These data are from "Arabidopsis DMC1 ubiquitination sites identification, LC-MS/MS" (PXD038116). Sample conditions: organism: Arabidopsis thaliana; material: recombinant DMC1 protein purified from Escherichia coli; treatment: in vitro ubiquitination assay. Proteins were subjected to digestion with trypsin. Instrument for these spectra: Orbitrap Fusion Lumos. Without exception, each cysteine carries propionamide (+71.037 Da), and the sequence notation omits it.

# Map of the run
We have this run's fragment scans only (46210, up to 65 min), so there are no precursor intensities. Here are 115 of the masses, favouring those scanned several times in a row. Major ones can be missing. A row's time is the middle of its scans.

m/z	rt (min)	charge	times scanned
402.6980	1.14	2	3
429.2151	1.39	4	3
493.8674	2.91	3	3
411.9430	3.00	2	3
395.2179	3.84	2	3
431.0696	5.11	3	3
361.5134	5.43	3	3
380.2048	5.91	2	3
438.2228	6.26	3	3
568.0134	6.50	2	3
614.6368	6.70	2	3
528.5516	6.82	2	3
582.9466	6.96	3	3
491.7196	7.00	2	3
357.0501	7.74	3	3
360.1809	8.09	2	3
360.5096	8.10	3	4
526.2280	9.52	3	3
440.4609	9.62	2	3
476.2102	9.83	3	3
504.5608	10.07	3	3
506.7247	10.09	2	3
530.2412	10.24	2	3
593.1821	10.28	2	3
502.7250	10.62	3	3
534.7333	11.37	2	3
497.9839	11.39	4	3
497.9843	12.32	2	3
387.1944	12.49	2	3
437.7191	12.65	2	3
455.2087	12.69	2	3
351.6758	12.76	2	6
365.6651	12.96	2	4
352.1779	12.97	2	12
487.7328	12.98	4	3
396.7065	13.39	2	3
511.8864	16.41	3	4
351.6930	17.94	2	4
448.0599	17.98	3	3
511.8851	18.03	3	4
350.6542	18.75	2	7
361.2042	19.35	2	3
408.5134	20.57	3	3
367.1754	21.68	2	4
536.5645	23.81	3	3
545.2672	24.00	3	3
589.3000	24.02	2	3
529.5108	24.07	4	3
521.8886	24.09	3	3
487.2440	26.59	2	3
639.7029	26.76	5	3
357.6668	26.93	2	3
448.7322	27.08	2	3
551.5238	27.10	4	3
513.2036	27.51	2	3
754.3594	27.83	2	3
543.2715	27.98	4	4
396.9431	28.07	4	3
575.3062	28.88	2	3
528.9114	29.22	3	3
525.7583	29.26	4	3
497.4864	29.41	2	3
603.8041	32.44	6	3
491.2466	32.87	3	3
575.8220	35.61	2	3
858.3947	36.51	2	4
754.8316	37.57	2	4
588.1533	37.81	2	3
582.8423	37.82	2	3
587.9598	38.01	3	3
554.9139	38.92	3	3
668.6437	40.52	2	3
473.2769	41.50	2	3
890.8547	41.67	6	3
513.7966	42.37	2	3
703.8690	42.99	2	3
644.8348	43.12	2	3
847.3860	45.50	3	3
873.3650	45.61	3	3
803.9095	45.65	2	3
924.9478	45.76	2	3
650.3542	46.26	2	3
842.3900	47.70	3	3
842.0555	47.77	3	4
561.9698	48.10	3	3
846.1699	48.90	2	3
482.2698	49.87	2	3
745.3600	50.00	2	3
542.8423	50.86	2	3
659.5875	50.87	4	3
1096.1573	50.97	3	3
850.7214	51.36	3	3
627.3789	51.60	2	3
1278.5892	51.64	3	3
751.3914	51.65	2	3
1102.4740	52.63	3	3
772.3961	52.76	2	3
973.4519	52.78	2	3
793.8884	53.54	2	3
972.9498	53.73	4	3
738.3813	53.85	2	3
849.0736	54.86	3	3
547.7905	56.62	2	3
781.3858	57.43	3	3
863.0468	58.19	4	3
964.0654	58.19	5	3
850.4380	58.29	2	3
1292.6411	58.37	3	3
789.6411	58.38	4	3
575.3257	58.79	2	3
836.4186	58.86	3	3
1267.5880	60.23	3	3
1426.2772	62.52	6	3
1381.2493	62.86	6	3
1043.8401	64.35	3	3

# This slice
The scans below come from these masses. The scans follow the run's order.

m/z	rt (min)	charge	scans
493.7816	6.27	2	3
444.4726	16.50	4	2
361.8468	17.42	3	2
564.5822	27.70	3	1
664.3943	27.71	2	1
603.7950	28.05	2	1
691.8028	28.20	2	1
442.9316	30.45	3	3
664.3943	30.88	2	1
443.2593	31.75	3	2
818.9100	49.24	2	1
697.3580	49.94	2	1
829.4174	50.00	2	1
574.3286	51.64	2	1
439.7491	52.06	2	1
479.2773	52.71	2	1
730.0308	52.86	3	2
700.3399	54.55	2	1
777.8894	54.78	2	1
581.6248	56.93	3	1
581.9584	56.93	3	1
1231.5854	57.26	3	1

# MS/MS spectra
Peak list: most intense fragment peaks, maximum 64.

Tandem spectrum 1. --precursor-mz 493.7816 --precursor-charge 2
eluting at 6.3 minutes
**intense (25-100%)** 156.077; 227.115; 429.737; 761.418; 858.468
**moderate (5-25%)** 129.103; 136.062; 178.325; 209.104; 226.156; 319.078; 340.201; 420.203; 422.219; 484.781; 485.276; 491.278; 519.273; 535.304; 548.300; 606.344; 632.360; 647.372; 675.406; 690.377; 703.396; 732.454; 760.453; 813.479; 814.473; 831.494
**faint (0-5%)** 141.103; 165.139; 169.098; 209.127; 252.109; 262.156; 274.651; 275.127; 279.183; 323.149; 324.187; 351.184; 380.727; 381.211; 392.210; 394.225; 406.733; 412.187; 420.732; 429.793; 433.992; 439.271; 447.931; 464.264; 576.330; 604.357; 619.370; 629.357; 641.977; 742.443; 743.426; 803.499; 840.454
Matches:
* KPAGGHVLAH | high, 99%
Peak assignments: 141.103 -> int. PA-CO, 156.077 -> y1, 169.098 -> int. PA, 209.104 -> y2-H2O, 209.127 -> b2-NH3, 226.156 -> b2, 227.115 -> y2, 274.651 -> b6++, 279.183 -> b3-H2O, 323.149 -> int. AGGH, 324.187 -> b7++, 340.201 -> y3, 351.184 -> int. GGHV, 380.727 -> b8++, 381.211 -> y8++, 420.203 -> int. PAGGH, 429.737 -> y9++, 439.271 -> y4, 484.781 -> parent-H2O++, 485.276 -> parent-NH3++, 519.273 -> int. PAGGHV, 548.300 -> b6, 576.330 -> y5, 619.370 -> a7, 629.357 -> b7-H2O, 647.372 -> b7, 690.377 -> y7, 732.454 -> a8, 742.443 -> b8-H2O, 743.426 -> b8-NH3, 760.453 -> b8, 761.418 -> y8, 803.499 -> a9, 813.479 -> b9-H2O, 814.473 -> b9-NH3, 831.494 -> b9, 858.468 -> y9

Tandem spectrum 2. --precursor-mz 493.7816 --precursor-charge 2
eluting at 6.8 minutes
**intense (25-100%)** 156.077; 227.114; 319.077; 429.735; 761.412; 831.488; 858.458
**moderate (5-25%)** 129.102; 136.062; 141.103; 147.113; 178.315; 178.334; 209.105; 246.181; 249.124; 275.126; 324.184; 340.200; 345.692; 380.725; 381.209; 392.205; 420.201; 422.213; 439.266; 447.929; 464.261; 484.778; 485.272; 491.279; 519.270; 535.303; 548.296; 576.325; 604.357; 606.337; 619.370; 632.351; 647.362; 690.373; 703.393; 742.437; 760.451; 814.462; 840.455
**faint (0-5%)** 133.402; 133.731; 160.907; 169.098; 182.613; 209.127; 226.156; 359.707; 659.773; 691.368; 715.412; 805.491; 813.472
Same precursor as scan 1. Recurring here: scan 1's y3, y4, y5, y7, y8, y8++, y9 and y9++.
Matches:
* KPAGGHVLAH | high, 99%
Peak assignments: 141.103 -> int. PA-CO, 156.077 -> y1, 169.098 -> int. PA, 209.105 -> y2-H2O, 209.127 -> b2-NH3, 226.156 -> b2, 227.114 -> y2, 324.184 -> b7++, 340.200 -> y3, 345.692 -> y7++, 380.725 -> b8++, 381.209 -> y8++, 420.201 -> int. PAGGH, 429.735 -> y9++, 439.266 -> y4, 484.778 -> parent-H2O++, 485.272 -> parent-NH3++, 519.270 -> int. PAGGHV, 548.296 -> b6, 576.325 -> y5, 619.370 -> a7, 647.362 -> b7, 690.373 -> y7, 742.437 -> b8-H2O, 760.451 -> b8, 761.412 -> y8, 813.472 -> b9-H2O, 814.462 -> b9-NH3, 831.488 -> b9, 858.458 -> y9

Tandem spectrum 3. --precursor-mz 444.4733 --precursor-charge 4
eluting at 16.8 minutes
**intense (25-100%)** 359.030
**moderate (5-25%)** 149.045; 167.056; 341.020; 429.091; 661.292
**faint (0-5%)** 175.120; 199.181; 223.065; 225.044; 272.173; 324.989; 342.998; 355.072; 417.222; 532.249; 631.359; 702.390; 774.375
Matches: no peptide assigned

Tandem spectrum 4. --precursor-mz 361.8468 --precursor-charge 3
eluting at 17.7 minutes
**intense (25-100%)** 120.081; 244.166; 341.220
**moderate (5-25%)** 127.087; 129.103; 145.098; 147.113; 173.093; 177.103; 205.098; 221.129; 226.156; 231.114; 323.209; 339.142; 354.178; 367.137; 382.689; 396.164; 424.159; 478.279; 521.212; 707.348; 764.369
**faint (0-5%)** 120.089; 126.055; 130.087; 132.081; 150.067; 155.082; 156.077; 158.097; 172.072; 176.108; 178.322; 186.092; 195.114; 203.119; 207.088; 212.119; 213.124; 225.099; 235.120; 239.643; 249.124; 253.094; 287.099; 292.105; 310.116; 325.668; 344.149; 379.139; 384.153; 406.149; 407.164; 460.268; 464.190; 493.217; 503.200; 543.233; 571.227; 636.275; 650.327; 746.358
Matches:
* ATFGGGDHPPK | high, 99%
Peak assignments: 120.081 -> immonium F, 129.103 -> y1-H2O, 130.087 -> y1-NH3, 145.098 -> a2, 147.113 -> y1, 155.082 -> b2-H2O, 172.072 -> int. GGG, 173.093 -> b2, 177.103 -> int. FG-CO, 195.114 -> int. PP, 205.098 -> int. FG, 221.129 -> int. TF-CO, 225.099 -> int. DH-CO, 226.156 -> y2-H2O, 231.114 -> int. TF-H2O, 235.120 -> int. HP, 239.643 -> y4++, 244.166 -> y2, 249.124 -> int. TF, 253.094 -> int. DH, 287.099 -> int. GGGD, 310.116 -> int. GDH, 323.209 -> y3-H2O, 325.668 -> y6++, 341.220 -> y3, 354.178 -> y7++, 367.137 -> int. GGDH, 382.689 -> y8++, 460.268 -> y4-H2O, 478.279 -> y4, 650.327 -> y6, 707.348 -> y7, 746.358 -> y8-H2O, 764.369 -> y8

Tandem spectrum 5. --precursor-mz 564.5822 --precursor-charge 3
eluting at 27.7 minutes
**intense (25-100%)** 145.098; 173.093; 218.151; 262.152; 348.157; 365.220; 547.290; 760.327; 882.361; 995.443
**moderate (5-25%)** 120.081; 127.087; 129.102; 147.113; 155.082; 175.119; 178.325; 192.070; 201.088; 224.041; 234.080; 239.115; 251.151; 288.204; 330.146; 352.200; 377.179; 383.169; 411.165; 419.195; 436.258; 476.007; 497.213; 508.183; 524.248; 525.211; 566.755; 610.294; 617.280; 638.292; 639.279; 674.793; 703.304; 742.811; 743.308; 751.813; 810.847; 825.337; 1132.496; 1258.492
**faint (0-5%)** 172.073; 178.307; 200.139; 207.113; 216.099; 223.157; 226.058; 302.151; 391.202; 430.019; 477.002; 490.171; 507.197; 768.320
Matches:
* ATNGDTHLGGEDFDSR | high, 99%
Peak assignments: 120.081 -> immonium F, 145.098 -> a2, 155.082 -> b2-H2O, 172.073 -> int. NG, 173.093 -> b2, 175.119 -> y1, 216.099 -> int. TN, 223.157 -> int. HL-CO, 239.115 -> int. TH, 251.151 -> int. HL, 262.152 -> y2, 352.200 -> int. THL, 377.179 -> y3, 411.165 -> int. GDTH, 524.248 -> y4, 566.755 -> y10++, 617.280 -> y11++, 639.279 -> y5, 674.793 -> y12++, 703.304 -> y13++, 751.813 -> y14-NH3++, 760.327 -> y14++, 768.320 -> y6, 810.847 -> y15++, 825.337 -> y7, 882.361 -> y8, 995.443 -> y9, 1132.496 -> y10

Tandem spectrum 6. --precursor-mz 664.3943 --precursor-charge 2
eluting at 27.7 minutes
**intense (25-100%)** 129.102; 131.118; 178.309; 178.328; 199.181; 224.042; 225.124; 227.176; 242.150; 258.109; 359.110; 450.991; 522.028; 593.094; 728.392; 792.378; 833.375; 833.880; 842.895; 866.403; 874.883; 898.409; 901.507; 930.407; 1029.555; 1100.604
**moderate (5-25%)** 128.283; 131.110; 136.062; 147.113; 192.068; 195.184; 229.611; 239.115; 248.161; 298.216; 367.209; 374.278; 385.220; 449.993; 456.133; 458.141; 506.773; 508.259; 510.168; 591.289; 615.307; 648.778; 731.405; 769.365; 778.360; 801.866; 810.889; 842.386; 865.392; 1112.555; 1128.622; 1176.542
Matches:
* LIAQGINAGDVKK picked at isotope +1 | high, 99%
Peak assignments: 129.102 -> y1-H2O, 147.113 -> y1, 199.181 -> a2, 227.176 -> b2, 298.216 -> b3, 374.278 -> y3, 506.773 -> y10-NH3++, 731.405 -> y7, 901.507 -> y9, 1029.555 -> y10, 1100.604 -> y11

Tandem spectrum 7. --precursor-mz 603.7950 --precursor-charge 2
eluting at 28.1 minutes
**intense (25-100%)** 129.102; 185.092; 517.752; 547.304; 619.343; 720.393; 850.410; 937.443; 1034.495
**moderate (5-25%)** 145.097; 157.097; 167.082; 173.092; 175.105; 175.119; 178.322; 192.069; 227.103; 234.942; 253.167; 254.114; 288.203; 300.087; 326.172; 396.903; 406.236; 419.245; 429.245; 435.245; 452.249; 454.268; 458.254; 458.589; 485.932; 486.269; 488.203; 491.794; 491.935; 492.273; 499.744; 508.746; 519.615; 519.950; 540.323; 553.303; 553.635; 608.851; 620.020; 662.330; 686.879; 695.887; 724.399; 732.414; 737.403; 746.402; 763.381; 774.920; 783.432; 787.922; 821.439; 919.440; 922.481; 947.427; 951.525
Matches:
* ATPSSTDQMLR | high, 99%
Peak assignments: 145.097 -> a2, 157.097 -> int. PS-CO, 167.082 -> int. PS-H2O, 173.092 -> b2, 175.119 -> y1, 185.092 -> int. PS, 288.203 -> y2, 419.245 -> y3, 488.203 -> int. PSSTD, 508.746 -> y9-H2O++, 517.752 -> y9++, 547.304 -> y4, 662.330 -> y5, 763.381 -> y6, 850.410 -> y7, 919.440 -> y8-H2O, 937.443 -> y8, 1034.495 -> y9

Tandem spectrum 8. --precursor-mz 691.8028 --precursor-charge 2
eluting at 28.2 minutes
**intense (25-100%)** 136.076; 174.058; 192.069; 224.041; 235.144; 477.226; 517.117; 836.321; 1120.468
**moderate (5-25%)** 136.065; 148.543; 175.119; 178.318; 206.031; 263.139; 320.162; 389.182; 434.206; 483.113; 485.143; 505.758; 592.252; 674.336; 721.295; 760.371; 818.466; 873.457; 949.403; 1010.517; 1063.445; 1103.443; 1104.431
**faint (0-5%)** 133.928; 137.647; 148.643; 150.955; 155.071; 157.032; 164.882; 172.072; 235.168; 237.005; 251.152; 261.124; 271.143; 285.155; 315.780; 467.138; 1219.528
Matches:
* YVGNIDEDGACR | fairly high, 90%
Peak assignments: 136.076 -> immonium Y, 172.072 -> int. GN, 175.119 -> y1, 235.144 -> a2, 263.139 -> b2, 271.143 -> int. VGN, 285.155 -> int. GNI, 320.162 -> b3, 434.206 -> b4, 477.226 -> y4, 592.252 -> y5, 721.295 -> y6, 836.321 -> y7, 949.403 -> y8, 1063.445 -> y9, 1103.443 -> y10-NH3, 1120.468 -> y10, 1219.528 -> y11

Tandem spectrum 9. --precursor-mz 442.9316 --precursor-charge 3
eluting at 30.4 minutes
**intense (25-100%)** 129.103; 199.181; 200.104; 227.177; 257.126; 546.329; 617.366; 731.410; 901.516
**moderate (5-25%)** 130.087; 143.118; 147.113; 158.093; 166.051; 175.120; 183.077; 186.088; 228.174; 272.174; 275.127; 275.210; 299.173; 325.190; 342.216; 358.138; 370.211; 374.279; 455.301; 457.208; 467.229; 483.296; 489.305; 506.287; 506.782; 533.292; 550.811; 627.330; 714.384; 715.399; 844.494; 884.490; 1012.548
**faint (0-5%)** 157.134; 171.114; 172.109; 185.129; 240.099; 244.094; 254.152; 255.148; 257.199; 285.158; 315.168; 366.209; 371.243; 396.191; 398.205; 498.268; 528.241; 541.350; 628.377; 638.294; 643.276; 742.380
Matches:
* LIAQGINAGDVKK | high, 99%
Peak assignments: 129.103 -> y1-H2O, 130.087 -> y1-NH3, 143.118 -> int. GI-CO, 147.113 -> y1, 157.134 -> int. IA-CO, 158.093 -> int. QG-CO, 171.114 -> int. GI, 172.109 -> int. AQ-CO, 185.129 -> int. IA, 186.088 -> int. QG, 199.181 -> a2, 200.104 -> int. AQ, 227.177 -> b2, 228.174 -> int. VK, 244.094 -> int. AGD, 257.126 -> int. AQG, 257.199 -> y2-H2O, 275.210 -> y2, 285.158 -> int. GIN, 299.173 -> int. QGI, 358.138 -> int. NAGD, 366.209 -> y7++, 370.211 -> int. IAQG, 374.279 -> y3, 455.301 -> a5, 483.296 -> b5, 489.305 -> y4, 506.287 -> y10-H2O++, 506.782 -> y10-NH3++, 546.329 -> y5, 550.811 -> y11++, 617.366 -> y6, 714.384 -> y7-NH3, 731.410 -> y7, 844.494 -> y8, 884.490 -> y9-NH3, 901.516 -> y9, 1012.548 -> y10-NH3

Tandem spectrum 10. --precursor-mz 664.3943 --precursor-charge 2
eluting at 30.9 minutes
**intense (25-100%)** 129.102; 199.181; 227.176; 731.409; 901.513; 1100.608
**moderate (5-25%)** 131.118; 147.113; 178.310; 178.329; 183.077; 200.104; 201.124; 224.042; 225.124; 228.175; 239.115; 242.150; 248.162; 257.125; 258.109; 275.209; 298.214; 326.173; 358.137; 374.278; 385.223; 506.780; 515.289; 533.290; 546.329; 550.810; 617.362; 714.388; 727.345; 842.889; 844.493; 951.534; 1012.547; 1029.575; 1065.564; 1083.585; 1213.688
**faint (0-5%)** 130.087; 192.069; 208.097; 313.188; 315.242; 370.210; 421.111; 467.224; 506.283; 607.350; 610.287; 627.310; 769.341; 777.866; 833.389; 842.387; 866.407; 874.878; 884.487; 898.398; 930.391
Matches:
* LIAQGINAGDVKK picked at isotope +1 | high, 99%
Peak assignments: 129.102 -> y1-H2O, 130.087 -> y1-NH3, 147.113 -> y1, 199.181 -> a2, 200.104 -> int. AQ, 227.176 -> b2, 257.125 -> int. AQG, 275.209 -> y2, 298.214 -> b3, 313.188 -> int. IAQ, 358.137 -> int. NAGD, 370.210 -> int. IAQG, 374.278 -> y3, 506.283 -> y10-H2O++, 506.780 -> y10-NH3++, 515.289 -> y10++, 546.329 -> y5, 550.810 -> y11++, 607.350 -> y12++, 617.362 -> y6, 714.388 -> y7-NH3, 731.409 -> y7, 844.493 -> y8, 884.487 -> y9-NH3, 901.513 -> y9, 1012.547 -> y10-NH3, 1029.575 -> y10, 1083.585 -> y11-NH3, 1100.608 -> y11, 1213.688 -> y12

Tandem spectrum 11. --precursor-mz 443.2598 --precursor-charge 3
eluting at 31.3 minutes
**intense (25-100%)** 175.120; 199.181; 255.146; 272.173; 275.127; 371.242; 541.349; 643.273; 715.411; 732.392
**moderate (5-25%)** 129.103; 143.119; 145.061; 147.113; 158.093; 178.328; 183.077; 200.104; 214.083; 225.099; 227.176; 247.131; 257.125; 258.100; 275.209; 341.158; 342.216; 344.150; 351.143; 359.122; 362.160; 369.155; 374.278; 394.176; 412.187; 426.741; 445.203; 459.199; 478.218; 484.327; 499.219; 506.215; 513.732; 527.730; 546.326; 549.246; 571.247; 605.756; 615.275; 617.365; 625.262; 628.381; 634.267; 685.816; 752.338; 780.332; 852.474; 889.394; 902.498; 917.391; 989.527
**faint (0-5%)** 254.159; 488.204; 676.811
Against scan 9, this peptide measures about 0.98 Da heavier. Shared peaks include scan 9's b2, y1, y2, y3, y5 and y6. Moved by the same mass: that scan's y7 to 732.392, y9 to 902.498.
Matches:
* LIAQGIN[Deamidated]AGDVKK | fairly high, 95%
Peak assignments: 129.103 -> y1-H2O, 147.113 -> y1, 199.181 -> a2, 227.176 -> b2, 275.209 -> y2, 374.278 -> y3, 546.326 -> y5, 617.365 -> y6, 732.392 -> y7, 902.498 -> y9

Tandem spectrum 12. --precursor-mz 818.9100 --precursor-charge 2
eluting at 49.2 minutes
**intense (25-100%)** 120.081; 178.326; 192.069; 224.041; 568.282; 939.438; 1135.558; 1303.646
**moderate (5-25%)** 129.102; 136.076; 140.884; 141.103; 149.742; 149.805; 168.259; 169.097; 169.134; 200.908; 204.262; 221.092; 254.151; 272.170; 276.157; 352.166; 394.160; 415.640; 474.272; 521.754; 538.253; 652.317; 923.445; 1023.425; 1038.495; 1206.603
Matches:
* YGLPAPVGYACTTPR | fairly high, 90%
Peak assignments: 136.076 -> immonium Y, 141.103 -> int. PA-CO, 169.097 -> int. PA, 221.092 -> b2, 254.151 -> int. PVG, 272.170 -> y2, 474.272 -> y4, 568.282 -> y10++, 652.317 -> y12++, 939.438 -> y8, 1038.495 -> y9, 1135.558 -> y10, 1206.603 -> y11, 1303.646 -> y12

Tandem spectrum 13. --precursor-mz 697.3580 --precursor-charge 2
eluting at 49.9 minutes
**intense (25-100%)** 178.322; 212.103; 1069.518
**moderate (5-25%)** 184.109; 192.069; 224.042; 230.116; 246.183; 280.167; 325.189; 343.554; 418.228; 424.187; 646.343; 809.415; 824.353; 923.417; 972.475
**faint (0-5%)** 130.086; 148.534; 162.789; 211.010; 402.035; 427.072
Matches:
* PNLPYYIDGDVK | high, 99%
Peak assignments: 130.086 -> y1-NH3, 184.109 -> a2, 212.103 -> b2, 246.183 -> y2, 325.189 -> b3, 418.228 -> y4, 424.187 -> int. PYY, 646.343 -> y6, 809.415 -> y7, 972.475 -> y8, 1069.518 -> y9

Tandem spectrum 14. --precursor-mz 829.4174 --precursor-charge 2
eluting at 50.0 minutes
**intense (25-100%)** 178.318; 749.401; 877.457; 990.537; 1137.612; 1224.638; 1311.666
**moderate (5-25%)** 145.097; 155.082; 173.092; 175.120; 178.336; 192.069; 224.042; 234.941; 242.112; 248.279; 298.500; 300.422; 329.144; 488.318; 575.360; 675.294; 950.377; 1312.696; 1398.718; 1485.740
Matches:
* ATSSSSFLQCSSIIR | high, 99%
Peak assignments: 145.097 -> a2, 155.082 -> b2-H2O, 173.092 -> b2, 175.120 -> y1, 242.112 -> b3-H2O, 329.144 -> b4-H2O, 488.318 -> y4, 575.360 -> y5, 749.401 -> y6, 877.457 -> y7, 990.537 -> y8, 1137.612 -> y9, 1224.638 -> y10, 1311.666 -> y11, 1398.718 -> y12, 1485.740 -> y13

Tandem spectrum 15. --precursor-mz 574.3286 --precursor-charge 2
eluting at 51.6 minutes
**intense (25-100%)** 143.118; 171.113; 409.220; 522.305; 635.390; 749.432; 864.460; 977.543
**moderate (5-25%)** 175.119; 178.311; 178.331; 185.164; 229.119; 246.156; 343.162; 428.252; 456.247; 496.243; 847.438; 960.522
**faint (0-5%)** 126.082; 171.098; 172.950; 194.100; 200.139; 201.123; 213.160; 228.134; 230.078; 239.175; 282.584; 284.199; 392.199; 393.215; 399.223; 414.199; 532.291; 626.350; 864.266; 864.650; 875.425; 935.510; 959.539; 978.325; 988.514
Matches:
* AVLDNIIYAR | high, 99%
Peak assignments: 143.118 -> a2, 171.113 -> b2, 175.119 -> y1, 185.164 -> int. VL-CO, 200.139 -> int. NI-CO, 201.123 -> int. LD-CO, 213.160 -> int. VL, 228.134 -> int. NI, 229.119 -> int. LD, 230.078 -> int. DN, 246.156 -> y2, 284.199 -> b3, 343.162 -> int. LDN, 399.223 -> b4, 409.220 -> y3, 456.247 -> int. LDNI, 496.243 -> b5-NH3, 522.305 -> y4, 626.350 -> b6, 635.390 -> y5, 749.432 -> y6, 847.438 -> y7-NH3, 864.460 -> y7, 959.539 -> y8-H2O, 960.522 -> y8-NH3, 977.543 -> y8

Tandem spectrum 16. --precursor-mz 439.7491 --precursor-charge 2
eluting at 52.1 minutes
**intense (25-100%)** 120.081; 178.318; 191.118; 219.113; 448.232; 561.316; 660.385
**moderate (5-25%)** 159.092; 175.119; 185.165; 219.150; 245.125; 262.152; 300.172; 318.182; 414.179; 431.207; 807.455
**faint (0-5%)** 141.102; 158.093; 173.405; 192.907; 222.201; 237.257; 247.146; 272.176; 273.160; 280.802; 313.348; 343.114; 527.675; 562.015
Matches:
* AFVLWSR | high, 99%
Peak assignments: 120.081 -> immonium F, 158.093 -> y1-NH3, 159.092 -> immonium W, 175.119 -> y1, 191.118 -> a2, 219.113 -> b2, 219.150 -> int. FV-CO, 245.125 -> y2-NH3, 247.146 -> int. FV, 262.152 -> y2, 300.172 -> b3-H2O, 318.182 -> b3, 431.207 -> y3-NH3, 448.232 -> y3, 561.316 -> y4, 660.385 -> y5, 807.455 -> y6

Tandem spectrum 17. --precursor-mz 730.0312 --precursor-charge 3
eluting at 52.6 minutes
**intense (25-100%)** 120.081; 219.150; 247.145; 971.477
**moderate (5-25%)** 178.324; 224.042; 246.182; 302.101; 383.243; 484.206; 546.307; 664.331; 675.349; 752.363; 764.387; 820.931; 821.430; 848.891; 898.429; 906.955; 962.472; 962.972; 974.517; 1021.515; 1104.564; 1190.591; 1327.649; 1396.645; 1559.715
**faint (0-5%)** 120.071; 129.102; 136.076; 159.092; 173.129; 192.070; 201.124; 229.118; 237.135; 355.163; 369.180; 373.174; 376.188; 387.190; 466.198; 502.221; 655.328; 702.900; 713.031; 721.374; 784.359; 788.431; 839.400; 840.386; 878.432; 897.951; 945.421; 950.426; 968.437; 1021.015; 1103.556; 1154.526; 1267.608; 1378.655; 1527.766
Matches:
* FVEGDISIHSEWIEYHVK | high, 99%
Peak assignments: 120.081 -> immonium F, 129.102 -> y1-H2O, 136.076 -> immonium Y, 159.092 -> immonium W, 173.129 -> int. IS-CO, 201.124 -> int. IS, 219.150 -> a2, 229.118 -> int. VE, 237.135 -> int. HV, 246.182 -> y2, 247.145 -> b2, 302.101 -> int. EGD, 373.174 -> int. GDIS, 376.188 -> b3, 383.243 -> y3, 546.307 -> y4, 655.328 -> y10-H2O++, 664.331 -> y10++, 675.349 -> y5, 764.387 -> y12++, 788.431 -> y6, 820.931 -> y13++, 821.430 -> y13++ iso1, 897.951 -> y15-H2O++, 906.955 -> y15++, 962.472 -> y16-H2O++, 962.972 -> y16-NH3++, 971.477 -> y16++, 974.517 -> y7, 1021.015 -> y17++, 1021.515 -> y17++ iso1, 1103.556 -> y8, 1104.564 -> y8 iso1, 1190.591 -> y9, 1327.649 -> y10, 1527.766 -> y12

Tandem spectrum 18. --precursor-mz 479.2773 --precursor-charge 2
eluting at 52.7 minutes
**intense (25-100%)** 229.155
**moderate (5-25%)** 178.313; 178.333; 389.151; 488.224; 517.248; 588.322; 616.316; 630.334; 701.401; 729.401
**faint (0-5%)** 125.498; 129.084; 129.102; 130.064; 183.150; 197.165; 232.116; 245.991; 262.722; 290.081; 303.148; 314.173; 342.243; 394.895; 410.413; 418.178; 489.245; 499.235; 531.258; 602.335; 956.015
Matches:
* KCDVVLPL | high, 98%
Peak assignments: 229.155 -> y2, 290.081 -> int. CD, 303.148 -> b2, 314.173 -> int. DVV, 342.243 -> y3, 389.151 -> int. CDV, 418.178 -> b3, 488.224 -> int. CDVV, 499.235 -> b4-H2O, 517.248 -> b4, 588.322 -> a5, 616.316 -> b5, 701.401 -> a6, 729.401 -> b6

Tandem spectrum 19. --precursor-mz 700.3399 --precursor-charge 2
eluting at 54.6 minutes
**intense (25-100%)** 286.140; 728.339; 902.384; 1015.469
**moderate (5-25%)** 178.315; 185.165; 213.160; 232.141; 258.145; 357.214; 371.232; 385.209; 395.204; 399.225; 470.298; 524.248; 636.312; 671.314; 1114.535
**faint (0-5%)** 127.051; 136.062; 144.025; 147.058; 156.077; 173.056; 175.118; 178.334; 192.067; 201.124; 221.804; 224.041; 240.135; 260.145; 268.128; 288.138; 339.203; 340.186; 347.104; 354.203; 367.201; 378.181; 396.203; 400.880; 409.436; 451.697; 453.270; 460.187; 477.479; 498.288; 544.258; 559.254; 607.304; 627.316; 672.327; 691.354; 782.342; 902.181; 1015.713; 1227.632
Matches:
* GDIVLCGFEYGR | high, 99%
Peak assignments: 173.056 -> b2, 175.118 -> y1, 185.165 -> int. IV-CO, 213.160 -> int. IV, 232.141 -> y2, 258.145 -> a3, 260.145 -> int. LC-CO, 268.128 -> b3-H2O, 286.140 -> b3, 288.138 -> int. LC, 357.214 -> a4, 367.201 -> b4-H2O, 378.181 -> y3-NH3, 385.209 -> b4, 395.204 -> y3, 451.697 -> y7++, 470.298 -> a5, 498.288 -> b5, 524.248 -> y4, 671.314 -> y5, 728.339 -> y6, 902.384 -> y7, 1015.469 -> y8, 1114.535 -> y9, 1227.632 -> y10

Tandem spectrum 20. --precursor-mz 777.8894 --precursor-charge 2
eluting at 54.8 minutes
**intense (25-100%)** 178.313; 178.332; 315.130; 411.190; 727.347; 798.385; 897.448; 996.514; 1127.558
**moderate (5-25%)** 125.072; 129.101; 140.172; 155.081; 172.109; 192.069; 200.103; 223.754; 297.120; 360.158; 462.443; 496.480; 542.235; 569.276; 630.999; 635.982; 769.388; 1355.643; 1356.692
Matches:
* QADLMVVAGTCFTK | high, 99%
Peak assignments: 129.101 -> y1-H2O, 172.109 -> a2, 200.103 -> b2, 297.120 -> b3-H2O, 315.130 -> b3, 360.158 -> int. DLM, 411.190 -> b4-NH3, 542.235 -> b5-NH3, 569.276 -> y4, 727.347 -> y6, 798.385 -> y7, 897.448 -> y8, 996.514 -> y9, 1127.558 -> y10

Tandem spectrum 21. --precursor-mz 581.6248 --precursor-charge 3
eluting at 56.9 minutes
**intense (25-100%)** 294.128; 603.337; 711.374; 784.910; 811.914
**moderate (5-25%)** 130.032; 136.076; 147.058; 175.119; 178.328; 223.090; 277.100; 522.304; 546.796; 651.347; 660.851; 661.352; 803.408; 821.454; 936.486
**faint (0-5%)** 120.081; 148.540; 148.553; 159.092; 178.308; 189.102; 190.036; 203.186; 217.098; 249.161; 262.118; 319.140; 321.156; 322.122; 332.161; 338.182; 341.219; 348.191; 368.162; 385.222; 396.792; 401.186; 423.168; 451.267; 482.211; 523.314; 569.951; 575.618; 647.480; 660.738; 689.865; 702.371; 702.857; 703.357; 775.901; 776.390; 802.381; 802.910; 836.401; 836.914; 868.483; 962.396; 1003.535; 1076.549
Matches:
* CFTDIRDGIEALYR | high, 99%
Peak assignments: 120.081 -> immonium F, 136.076 -> immonium Y, 147.058 -> a1, 175.119 -> y1, 294.128 -> a2, 321.156 -> y2-NH3, 322.122 -> b2, 338.182 -> y2, 348.191 -> int. ALY, 385.222 -> int. DIR, 423.168 -> b3, 451.267 -> y3, 522.304 -> y4, 546.796 -> y9++, 575.618 -> parent-H2O+++, 603.337 -> y10++, 651.347 -> y5, 660.851 -> y11++, 661.352 -> y11++ iso1, 702.371 -> y12-H2O++, 702.857 -> y12-NH3++, 703.357 -> y12-NH3++ iso1, 711.374 -> y12++, 775.901 -> y13-H2O++, 776.390 -> y13-NH3++, 784.910 -> y13++, 821.454 -> y7, 936.486 -> y8

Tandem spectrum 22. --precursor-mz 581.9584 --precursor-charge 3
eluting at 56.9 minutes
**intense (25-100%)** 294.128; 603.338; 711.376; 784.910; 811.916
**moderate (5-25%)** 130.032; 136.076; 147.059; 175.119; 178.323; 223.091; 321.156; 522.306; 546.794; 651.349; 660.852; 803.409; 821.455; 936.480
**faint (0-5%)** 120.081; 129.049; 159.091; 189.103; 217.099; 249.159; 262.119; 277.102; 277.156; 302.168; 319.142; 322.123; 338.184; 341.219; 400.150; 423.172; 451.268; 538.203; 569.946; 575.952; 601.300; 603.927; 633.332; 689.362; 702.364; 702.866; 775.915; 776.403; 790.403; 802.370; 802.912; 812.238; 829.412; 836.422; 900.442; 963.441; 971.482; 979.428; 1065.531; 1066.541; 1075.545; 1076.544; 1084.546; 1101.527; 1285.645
Matches:
* CFTDIRDGIEALYR picked at isotope +1 | high, 99%
Peak assignments: 120.081 -> immonium F, 136.076 -> immonium Y, 147.059 -> a1, 175.119 -> y1, 249.159 -> int. LY-CO, 277.156 -> int. LY, 294.128 -> a2, 321.156 -> y2-NH3, 322.123 -> b2, 338.184 -> y2, 423.172 -> b3, 451.268 -> y3, 522.306 -> y4, 538.203 -> b4, 546.794 -> y9++, 575.952 -> parent-NH3+++, 603.338 -> y10++, 633.332 -> y5-H2O, 651.349 -> y5, 660.852 -> y11++, 702.364 -> y12-H2O++, 702.866 -> y12-NH3++, 711.376 -> y12++, 776.403 -> y13-NH3++, 784.910 -> y13++, 821.455 -> y7, 936.480 -> y8, 979.428 -> b8

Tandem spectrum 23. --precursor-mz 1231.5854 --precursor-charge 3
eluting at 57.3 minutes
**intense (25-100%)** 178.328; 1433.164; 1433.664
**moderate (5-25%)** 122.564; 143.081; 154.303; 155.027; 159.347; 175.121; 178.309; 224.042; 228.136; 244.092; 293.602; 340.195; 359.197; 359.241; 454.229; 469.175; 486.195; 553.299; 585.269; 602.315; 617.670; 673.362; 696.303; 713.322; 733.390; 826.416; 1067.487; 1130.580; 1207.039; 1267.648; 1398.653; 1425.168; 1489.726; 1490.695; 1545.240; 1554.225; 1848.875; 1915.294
Matches:
* VQDQNQIPELNVYQCGTYQMHSLQEAQDIAR picked at isotope +2 | low, 45%
* VQDQNQIPELNVYQCGTYQ[Deamidated]MHSLQEAQDIAR picked at isotope +1 | very low, 30%
* VQDQNQIPELN[Deamidated]VYQCGTYQMHSLQEAQDIAR picked at isotope +1 | very low, 5%
Either deamidation, or the instrument picked a heavier isotope.
Peak assignments, taking the likeliest candidate: 175.121 -> y1, 228.136 -> b2, 359.241 -> y3, 454.229 -> int. PELN, 486.195 -> int. QDQN, 553.299 -> int. PELNV, 585.269 -> b5, 602.315 -> y5, 673.362 -> y6, 696.303 -> b6-NH3, 713.322 -> b6, 826.416 -> b7, 1130.580 -> y10, 1267.648 -> y11, 1398.653 -> y12, 1433.164 -> y24++, 1433.664 -> y24++ iso1, 1489.726 -> y25++, 1545.240 -> y26-NH3++

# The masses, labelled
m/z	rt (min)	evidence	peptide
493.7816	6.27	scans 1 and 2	KPAGGHVLAH
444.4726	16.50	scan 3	no label
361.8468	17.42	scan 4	ATFGGGDHPPK
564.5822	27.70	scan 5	ATNGDTHLGGEDFDSR
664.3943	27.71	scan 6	LIAQGINAGDVKK picked at isotope +1
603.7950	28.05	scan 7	ATPSSTDQMLR
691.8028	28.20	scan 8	YVGNIDEDGACR
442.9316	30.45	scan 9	LIAQGINAGDVKK
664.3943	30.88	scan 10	LIAQGINAGDVKK picked at isotope +1
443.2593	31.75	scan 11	LIAQGIN[Deamidated]AGDVKK
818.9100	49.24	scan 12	YGLPAPVGYACTTPR
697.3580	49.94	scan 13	PNLPYYIDGDVK
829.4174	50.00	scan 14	ATSSSSFLQCSSIIR
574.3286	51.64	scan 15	AVLDNIIYAR
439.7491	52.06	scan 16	AFVLWSR
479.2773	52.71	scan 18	KCDVVLPL
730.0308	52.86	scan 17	FVEGDISIHSEWIEYHVK
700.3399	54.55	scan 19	GDIVLCGFEYGR
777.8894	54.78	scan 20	QADLMVVAGTCFTK
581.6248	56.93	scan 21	CFTDIRDGIEALYR
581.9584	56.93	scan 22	CFTDIRDGIEALYR picked at isotope +1
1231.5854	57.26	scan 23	VQDQNQIPELNVYQCGTYQMHSLQEAQDIAR picked at isotope +2 (uncertain)